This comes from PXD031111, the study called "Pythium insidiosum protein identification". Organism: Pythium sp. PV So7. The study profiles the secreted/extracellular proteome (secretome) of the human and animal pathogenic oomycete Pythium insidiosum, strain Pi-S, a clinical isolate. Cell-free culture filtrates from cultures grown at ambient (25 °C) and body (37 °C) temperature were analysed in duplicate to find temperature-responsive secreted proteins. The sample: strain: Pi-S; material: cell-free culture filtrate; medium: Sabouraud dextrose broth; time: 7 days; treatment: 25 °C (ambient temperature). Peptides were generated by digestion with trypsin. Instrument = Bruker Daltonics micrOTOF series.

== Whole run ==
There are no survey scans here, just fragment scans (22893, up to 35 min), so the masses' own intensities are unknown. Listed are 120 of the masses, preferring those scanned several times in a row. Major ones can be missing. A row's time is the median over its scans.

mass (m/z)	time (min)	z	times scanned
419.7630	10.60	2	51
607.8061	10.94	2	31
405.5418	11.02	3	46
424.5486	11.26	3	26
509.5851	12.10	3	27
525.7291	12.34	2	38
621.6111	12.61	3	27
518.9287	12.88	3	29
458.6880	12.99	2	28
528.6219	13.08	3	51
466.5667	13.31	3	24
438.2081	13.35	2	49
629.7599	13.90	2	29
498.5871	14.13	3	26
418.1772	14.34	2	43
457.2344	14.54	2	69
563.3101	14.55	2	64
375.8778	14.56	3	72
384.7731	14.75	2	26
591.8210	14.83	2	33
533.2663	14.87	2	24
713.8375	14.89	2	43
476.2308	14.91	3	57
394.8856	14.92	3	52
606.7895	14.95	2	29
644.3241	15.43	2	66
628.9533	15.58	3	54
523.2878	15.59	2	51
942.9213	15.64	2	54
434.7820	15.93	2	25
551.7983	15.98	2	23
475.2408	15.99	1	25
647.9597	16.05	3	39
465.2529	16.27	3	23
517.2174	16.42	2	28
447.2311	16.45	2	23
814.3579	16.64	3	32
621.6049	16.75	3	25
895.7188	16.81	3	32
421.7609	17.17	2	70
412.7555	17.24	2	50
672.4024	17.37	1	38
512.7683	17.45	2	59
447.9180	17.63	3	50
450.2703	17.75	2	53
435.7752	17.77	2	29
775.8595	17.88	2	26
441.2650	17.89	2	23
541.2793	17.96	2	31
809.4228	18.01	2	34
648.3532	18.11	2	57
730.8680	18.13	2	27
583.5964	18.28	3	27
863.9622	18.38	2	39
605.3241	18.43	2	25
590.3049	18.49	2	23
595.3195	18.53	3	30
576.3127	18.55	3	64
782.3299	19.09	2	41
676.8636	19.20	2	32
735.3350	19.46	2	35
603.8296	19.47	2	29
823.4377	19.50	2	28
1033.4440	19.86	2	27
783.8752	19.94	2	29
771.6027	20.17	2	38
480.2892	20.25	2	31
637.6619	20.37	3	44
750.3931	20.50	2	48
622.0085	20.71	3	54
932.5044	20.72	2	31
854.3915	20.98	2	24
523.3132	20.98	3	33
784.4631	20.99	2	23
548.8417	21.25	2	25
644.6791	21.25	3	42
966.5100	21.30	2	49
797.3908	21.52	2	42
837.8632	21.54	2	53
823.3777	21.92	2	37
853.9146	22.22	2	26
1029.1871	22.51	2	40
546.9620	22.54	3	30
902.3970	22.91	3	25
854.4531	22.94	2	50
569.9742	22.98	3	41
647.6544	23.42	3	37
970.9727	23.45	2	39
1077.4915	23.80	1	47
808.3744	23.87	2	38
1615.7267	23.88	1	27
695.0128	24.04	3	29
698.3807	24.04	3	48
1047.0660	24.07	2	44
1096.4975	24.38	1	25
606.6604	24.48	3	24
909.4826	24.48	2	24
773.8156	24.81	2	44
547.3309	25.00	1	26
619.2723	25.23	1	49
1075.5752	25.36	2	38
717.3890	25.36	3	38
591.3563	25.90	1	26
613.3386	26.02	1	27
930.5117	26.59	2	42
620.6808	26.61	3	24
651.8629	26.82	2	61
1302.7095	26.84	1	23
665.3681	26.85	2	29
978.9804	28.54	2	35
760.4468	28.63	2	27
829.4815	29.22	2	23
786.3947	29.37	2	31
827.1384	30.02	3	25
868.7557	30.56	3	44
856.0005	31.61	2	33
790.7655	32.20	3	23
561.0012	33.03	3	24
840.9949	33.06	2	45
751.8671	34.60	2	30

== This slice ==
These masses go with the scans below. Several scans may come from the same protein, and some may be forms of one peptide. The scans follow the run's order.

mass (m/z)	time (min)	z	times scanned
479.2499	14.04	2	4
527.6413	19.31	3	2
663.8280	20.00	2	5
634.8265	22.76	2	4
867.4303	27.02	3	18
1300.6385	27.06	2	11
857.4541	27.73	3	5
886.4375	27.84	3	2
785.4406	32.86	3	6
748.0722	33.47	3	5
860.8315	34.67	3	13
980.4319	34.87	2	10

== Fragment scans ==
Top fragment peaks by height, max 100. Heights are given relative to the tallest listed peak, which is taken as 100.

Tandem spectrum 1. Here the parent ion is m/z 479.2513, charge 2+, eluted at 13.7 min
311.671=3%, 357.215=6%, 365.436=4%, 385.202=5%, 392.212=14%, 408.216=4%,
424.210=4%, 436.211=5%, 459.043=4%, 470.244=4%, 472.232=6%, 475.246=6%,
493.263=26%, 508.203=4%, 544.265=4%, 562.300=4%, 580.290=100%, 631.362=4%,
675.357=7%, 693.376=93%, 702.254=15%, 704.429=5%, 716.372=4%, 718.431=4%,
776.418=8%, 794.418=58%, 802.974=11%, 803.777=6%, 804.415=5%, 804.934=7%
Possible sequences: {"YTISTTSGK": "almost certain, 99%"}
From: Uncharacterized protein (P43SY_009031, A0AAD5M5E1, Pythium insidiosum)
Peak labels:
m/z 392.212: y4
m/z 493.263: y5
m/z 580.290: y6
m/z 693.376: y7
m/z 794.418: y8
m/z 475.246: y5-H2O
m/z 675.357: y7-H2O
m/z 776.418: y8-H2O
m/z 470.244: parent-H2O^2+

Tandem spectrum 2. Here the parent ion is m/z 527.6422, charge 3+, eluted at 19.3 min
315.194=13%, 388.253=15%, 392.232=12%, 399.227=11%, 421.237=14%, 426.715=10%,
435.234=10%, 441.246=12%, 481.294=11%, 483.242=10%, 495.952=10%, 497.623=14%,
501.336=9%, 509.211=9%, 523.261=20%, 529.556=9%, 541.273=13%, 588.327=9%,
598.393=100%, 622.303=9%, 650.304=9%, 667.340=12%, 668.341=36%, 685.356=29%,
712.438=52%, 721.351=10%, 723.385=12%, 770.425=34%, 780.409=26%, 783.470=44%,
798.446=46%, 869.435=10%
Possible sequences: {"QKELEGIANPILQK": "highly likely, 90%"}
From: Hsp70-like protein (P43SY_004455, A0AAD5QBK3, Pythium insidiosum)
Peak labels:
m/z 388.253: y3
m/z 501.336: y4
m/z 598.393: y5
m/z 712.438: y6
m/z 783.470: y7
m/z 392.232: y7^2+
m/z 685.356: b6
m/z 798.446: b7
m/z 435.234: b8^2+
m/z 667.340: b6-H2O
m/z 588.327: b11-H2O^2+

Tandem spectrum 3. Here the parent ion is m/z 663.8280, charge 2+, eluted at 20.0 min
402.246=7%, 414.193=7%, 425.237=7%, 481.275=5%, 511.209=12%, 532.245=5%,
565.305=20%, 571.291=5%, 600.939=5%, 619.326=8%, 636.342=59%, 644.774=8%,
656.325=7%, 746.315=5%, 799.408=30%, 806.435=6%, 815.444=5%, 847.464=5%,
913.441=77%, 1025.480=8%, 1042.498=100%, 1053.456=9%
Possible sequences: {"NGLENYAYNLR": "almost certain, 99%"}
From: Hsp70-like protein (P43SY_004455, A0AAD5QBK3, Pythium insidiosum)
Peak labels:
m/z 402.246: y3
m/z 565.305: y4
m/z 636.342: y5
m/z 799.408: y6
m/z 913.441: y7
m/z 1042.498: y8
m/z 414.193: b4
m/z 619.326: y5-NH3
m/z 1025.480: y8-NH3
m/z 511.209: b5-NH3

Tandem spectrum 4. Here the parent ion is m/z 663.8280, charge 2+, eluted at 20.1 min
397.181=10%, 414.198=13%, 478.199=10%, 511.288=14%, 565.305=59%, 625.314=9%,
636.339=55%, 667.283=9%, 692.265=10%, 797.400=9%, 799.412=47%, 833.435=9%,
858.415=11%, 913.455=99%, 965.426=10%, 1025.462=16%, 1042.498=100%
The same precursor as scan 3 and at about the same time. Shared peaks include that scan's b4, y4, y5, y6, y7 and y8.
Possible sequences: {"NGLENYAYNLR": "almost certain, 99%"}
From: Hsp70-like protein (P43SY_004455, A0AAD5QBK3, Pythium insidiosum)
Peak labels:
m/z 565.305: y4
m/z 636.339: y5
m/z 799.412: y6
m/z 913.455: y7
m/z 1042.498: y8
m/z 414.198: b4
m/z 1025.462: y8-NH3

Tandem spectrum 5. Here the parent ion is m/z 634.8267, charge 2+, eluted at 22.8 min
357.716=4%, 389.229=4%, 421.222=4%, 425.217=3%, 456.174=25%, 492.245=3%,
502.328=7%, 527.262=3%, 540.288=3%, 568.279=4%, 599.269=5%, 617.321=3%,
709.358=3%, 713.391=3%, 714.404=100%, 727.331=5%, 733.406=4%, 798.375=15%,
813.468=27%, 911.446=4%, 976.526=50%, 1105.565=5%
Possible sequences: {"YEYVPDILEK": "almost certain, 99%"}
From: YCII-related domain-containing protein (P43SY_004384, A0AAD5M8B3, Pythium insidiosum)
Peak labels:
m/z 502.328: y4
m/z 714.404: y6
m/z 813.468: y7
m/z 976.526: y8
m/z 1105.565: y9
m/z 456.174: b3

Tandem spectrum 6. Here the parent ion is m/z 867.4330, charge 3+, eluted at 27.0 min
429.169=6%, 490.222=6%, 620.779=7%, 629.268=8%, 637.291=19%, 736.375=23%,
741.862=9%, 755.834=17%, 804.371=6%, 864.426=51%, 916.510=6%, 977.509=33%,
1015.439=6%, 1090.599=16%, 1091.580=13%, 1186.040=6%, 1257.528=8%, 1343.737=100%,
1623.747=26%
Possible sequences: {"TQTFSTYADNQPGVLIQVFEGER": "highly likely, 90%"}
From: Hsp70-like protein (P43SY_004455, A0AAD5QBK3, Pythium insidiosum)
Peak labels:
m/z 490.222: y4
m/z 637.291: y5
m/z 736.375: y6
m/z 864.426: y7
m/z 977.509: y8
m/z 1090.599: y9
m/z 1343.737: y12
m/z 1015.439: b9
m/z 1257.528: b11
m/z 1623.747: b15

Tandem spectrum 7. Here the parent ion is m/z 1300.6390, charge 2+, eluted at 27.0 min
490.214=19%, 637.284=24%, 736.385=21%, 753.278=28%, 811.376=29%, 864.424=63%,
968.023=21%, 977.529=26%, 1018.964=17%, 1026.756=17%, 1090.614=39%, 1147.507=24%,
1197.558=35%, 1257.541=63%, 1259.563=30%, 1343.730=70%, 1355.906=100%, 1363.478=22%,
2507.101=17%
Same neutral mass as scan 6, in a different charge state and at about the same time. Shared peaks include that scan's b11, y5, y7 and y12.
Possible sequences: {"TQTFSTYADNQPGVLIQVFEGER": "about even, 60%"}
From: Hsp70-like protein (P43SY_004455, A0AAD5QBK3, Pythium insidiosum), if the peptide is right
Peak labels:
m/z 637.284: y5
m/z 864.424: y7
m/z 1343.730: y12
m/z 736.385: y13^2+
m/z 1257.541: b11
m/z 811.376: b7-H2O

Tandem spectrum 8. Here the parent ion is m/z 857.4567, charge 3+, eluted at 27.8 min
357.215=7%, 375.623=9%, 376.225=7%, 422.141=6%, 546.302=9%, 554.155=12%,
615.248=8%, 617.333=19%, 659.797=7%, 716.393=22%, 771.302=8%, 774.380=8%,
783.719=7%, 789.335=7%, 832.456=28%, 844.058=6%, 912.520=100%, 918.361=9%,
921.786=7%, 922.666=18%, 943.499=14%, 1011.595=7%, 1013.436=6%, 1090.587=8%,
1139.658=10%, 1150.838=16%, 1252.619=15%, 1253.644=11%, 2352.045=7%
Possible sequences: {"TSVEDQEELSSLLQVPVVAGTVNR": "highly likely, 90%"}
From: Eukaryotic translation initiation factor 6 (EIF6, A0A8K1CS90, Pythium oligandrum)
Peak labels:
m/z 546.302: y5
m/z 617.333: y6
m/z 716.393: y7
m/z 912.520: y9
m/z 1011.595: y10
m/z 1139.658: y11
m/z 789.335: b7
m/z 918.361: b8
m/z 771.302: b7-H2O
m/z 1013.436: b9-H2O

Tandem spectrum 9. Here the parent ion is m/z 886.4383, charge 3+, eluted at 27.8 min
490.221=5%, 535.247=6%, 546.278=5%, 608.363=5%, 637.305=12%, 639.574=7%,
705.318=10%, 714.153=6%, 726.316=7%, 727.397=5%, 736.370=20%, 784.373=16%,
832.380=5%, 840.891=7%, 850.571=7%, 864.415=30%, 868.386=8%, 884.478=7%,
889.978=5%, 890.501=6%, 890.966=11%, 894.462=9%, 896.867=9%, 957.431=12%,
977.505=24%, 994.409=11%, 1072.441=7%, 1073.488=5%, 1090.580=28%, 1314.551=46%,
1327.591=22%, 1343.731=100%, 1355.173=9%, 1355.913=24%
Possible sequences: {"[+57.0215]-TQTFSTYADNQPGVLIQVFEGER": "less likely, 35%"}
From: Hsp70-like protein (P43SY_004455, A0AAD5QBK3, Pythium insidiosum), if the peptide is right
Peak labels:
m/z 490.221: y4
m/z 637.305: y5
m/z 736.370: y6
m/z 864.415: y7
m/z 977.505: y8
m/z 1090.580: y9
m/z 1343.731: y12
m/z 535.247: b4
m/z 957.431: b8
m/z 1072.441: b9
m/z 1314.551: b11
m/z 727.397: y13-H2O^2+
m/z 705.318: b6-H2O
m/z 868.386: b7-H2O

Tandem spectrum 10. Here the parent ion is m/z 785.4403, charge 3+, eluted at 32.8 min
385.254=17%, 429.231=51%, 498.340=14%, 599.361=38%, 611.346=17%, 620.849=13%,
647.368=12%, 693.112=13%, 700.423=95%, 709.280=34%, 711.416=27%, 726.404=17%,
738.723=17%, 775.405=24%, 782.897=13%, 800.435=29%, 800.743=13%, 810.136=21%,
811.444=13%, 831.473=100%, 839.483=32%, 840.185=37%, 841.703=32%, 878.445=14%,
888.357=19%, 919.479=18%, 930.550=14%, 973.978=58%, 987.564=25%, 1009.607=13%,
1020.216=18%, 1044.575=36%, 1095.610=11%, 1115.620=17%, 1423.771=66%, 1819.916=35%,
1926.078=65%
Possible sequences: {"LDVTPLSLGLETAGGVMTTLIPR": "almost certain, 99%"}
From: Hsp70-like protein (P43SY_004455, A0AAD5QBK3, Pythium insidiosum)
Peak labels:
m/z 385.254: y3
m/z 498.340: y4
m/z 700.423: y6
m/z 831.473: y7
m/z 930.550: y8
m/z 987.564: y9
m/z 1044.575: y10
m/z 1115.620: y11
m/z 1926.078: y19
m/z 429.231: b4
m/z 726.404: b7
m/z 839.483: b8
m/z 1009.607: b10

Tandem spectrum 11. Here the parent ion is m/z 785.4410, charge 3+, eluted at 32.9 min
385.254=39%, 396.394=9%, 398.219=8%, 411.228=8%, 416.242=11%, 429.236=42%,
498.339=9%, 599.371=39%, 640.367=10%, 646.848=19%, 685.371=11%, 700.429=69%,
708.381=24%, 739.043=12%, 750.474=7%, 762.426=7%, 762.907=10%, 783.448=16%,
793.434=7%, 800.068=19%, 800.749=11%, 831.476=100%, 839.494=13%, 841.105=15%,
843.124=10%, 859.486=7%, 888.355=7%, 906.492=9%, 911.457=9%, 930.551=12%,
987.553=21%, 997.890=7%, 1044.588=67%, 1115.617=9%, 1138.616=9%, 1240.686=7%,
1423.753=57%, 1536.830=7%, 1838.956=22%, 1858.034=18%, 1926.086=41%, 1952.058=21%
The same precursor as scan 10 and at about the same time. Shared peaks include that scan's y4, y6, y7, y8, y9, y10, y11 and y19.
Possible sequences: {"LDVTPLSLGLETAGGVMTTLIPR": "almost certain, 99%"}
From: Hsp70-like protein (P43SY_004455, A0AAD5QBK3, Pythium insidiosum)
Peak labels:
m/z 385.254: y3
m/z 498.339: y4
m/z 700.429: y6
m/z 831.476: y7
m/z 416.242: y7^2+
m/z 930.551: y8
m/z 987.553: y9
m/z 1044.588: y10
m/z 1115.617: y11
m/z 1926.086: y19
m/z 429.236: b4
m/z 839.494: b8
m/z 1138.616: b11
m/z 906.492: y18-NH3^2+
m/z 411.228: b4-H2O
m/z 708.381: b7-H2O
m/z 1838.956: b19-H2O
m/z 1952.058: b20-H2O

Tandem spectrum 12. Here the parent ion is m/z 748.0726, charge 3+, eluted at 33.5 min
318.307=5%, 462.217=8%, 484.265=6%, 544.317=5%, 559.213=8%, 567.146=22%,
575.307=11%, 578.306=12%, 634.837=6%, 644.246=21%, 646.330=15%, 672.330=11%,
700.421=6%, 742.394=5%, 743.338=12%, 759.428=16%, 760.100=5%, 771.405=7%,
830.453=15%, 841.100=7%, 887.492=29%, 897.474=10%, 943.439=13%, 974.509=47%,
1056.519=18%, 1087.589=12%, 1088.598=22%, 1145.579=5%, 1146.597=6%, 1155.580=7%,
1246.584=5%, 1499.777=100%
Possible sequences: {"LVTLAGEEARDISQLTNLE[+14.0157]R": "less likely, 35%"}
From: Roc domain-containing protein (P43SY_008716, A0AAD5QAG8, Pythium insidiosum), if the peptide is right
Peak labels:
m/z 759.428: y6
m/z 887.492: y7
m/z 974.509: y8
m/z 1087.589: y9
m/z 544.317: y9^2+
m/z 1155.580: b11
m/z 578.306: b11^2+
m/z 634.837: b12^2+
m/z 742.394: b14^2+
m/z 771.405: y13-NH3^2+
m/z 897.474: b17-H2O^2+

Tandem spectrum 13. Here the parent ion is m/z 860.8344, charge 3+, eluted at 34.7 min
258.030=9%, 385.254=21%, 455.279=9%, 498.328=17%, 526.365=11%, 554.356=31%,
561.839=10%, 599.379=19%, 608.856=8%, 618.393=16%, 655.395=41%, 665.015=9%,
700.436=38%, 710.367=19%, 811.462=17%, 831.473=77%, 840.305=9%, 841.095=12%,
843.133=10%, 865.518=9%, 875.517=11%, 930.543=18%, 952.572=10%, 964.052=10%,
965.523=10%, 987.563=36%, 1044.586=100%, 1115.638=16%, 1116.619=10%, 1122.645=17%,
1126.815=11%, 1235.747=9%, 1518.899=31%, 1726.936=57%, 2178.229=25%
Relative to scan 11, this peptide measures about 226.18 Da heavier. Recurring here: scan 11's y3, y6, y7, y8, y9, y10 and y11.
Possible sequences: {"LLLDVTPLSLGLETAGGVMTTLIPR": "almost certain, 99%"}
From: Hsp70-like protein (P43SY_004455, A0AAD5QBK3, Pythium insidiosum)
Peak labels:
m/z 385.254: y3
m/z 599.379: y5
m/z 700.436: y6
m/z 831.473: y7
m/z 930.543: y8
m/z 987.563: y9
m/z 1044.586: y10
m/z 1115.638: y11
m/z 455.279: b4
m/z 554.356: b5
m/z 655.395: b6
m/z 952.572: b9
m/z 1235.747: b12
m/z 1518.899: b15-H2O
m/z 2178.229: b22-H2O

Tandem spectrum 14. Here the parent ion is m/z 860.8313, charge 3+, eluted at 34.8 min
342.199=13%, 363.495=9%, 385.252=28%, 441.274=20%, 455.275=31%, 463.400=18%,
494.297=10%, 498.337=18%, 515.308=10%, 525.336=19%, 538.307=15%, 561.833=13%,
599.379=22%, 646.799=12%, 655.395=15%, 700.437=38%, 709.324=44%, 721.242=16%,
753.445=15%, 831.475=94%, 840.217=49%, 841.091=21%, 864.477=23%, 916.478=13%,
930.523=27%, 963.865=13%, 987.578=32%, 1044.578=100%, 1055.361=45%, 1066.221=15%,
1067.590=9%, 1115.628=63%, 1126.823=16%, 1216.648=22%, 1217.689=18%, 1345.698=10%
Same precursor as scan 13 and at about the same time. Recurring here: that scan's y3, y5, y6, y7, y8, y9, y10 and y11.
Possible sequences: {"LLLDVTPLSLGLETAGGVMTTLIPR": "highly likely, 90%"}
From: Hsp70-like protein (P43SY_004455, A0AAD5QBK3, Pythium insidiosum)
Peak labels:
m/z 385.252: y3
m/z 498.337: y4
m/z 599.379: y5
m/z 700.437: y6
m/z 831.475: y7
m/z 930.523: y8
m/z 987.578: y9
m/z 1044.578: y10
m/z 1115.628: y11
m/z 1216.648: y12
m/z 1345.698: y13
m/z 455.275: b4
m/z 655.395: b6
m/z 342.199: y6-NH3^2+

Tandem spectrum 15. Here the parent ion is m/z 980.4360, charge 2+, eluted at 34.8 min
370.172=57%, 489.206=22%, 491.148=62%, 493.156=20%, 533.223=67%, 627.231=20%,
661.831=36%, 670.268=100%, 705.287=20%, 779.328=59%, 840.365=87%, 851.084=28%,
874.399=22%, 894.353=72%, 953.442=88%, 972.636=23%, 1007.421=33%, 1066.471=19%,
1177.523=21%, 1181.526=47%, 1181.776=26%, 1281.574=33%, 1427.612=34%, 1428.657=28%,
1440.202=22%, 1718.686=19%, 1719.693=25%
Possible sequences: {"AAC[+57.0215]SLALTDYDC[+57.0215]RC[+57.0215]QR": "about even, 45%"}
From: Uncharacterized protein (Poli38472_007676, A0A8K1CR01, Pythium oligandrum), if the peptide is right
Peak labels:
m/z 779.328: y5
m/z 894.353: y6
m/z 1066.471: b10
m/z 1181.526: b11

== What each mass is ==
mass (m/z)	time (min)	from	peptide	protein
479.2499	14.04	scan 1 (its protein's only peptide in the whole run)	YTISTTSGK	Uncharacterized protein (A0AAD5M5E1) (rests on one peptide)
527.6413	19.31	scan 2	QKELEGIANPILQK	Hsp70-like protein (A0AAD5QBK3)
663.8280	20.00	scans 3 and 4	NGLENYAYNLR	Hsp70-like protein (A0AAD5QBK3)
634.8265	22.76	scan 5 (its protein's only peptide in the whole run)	YEYVPDILEK	YCII-related domain-containing protein (A0AAD5M8B3) (rests on one peptide)
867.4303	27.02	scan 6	TQTFSTYADNQPGVLIQVFEGER	Hsp70-like protein (A0AAD5QBK3)
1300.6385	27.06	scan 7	TQTFSTYADNQPGVLIQVFEGER (uncertain)	Hsp70-like protein (A0AAD5QBK3), if the peptide is right
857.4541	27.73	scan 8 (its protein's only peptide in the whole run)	TSVEDQEELSSLLQVPVVAGTVNR	EIF6 (rests on one peptide)
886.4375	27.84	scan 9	[+57.0215]-TQTFSTYADNQPGVLIQVFEGER (only a guess)	Hsp70-like protein (A0AAD5QBK3), if the peptide is right
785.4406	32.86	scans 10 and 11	LDVTPLSLGLETAGGVMTTLIPR	Hsp70-like protein (A0AAD5QBK3)
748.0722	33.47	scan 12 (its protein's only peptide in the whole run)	LVTLAGEEARDISQLTNLE[+14.0157]R (only a guess)	Roc domain-containing protein (A0AAD5QAG8), if the peptide is right (rests on one peptide)
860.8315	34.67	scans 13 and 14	LLLDVTPLSLGLETAGGVMTTLIPR	Hsp70-like protein (A0AAD5QBK3)
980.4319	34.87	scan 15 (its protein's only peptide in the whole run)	AAC[+57.0215]SLALTDYDC[+57.0215]RC[+57.0215]QR (only a guess)	Uncharacterized protein (A0A8K1CR01), if the peptide is right (rests on one peptide)

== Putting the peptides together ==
- Scans 2, 3, 4, 6, 10, 11, 13 and 14: 5 peptides of Hsp70-like protein (P43SY_004455, A0AAD5QBK3, Pythium insidiosum). These scans cover residues 396-420, 429-451, 544-554 and 600-613 of its 651 residues. Scans 7 and 9 may belong here too.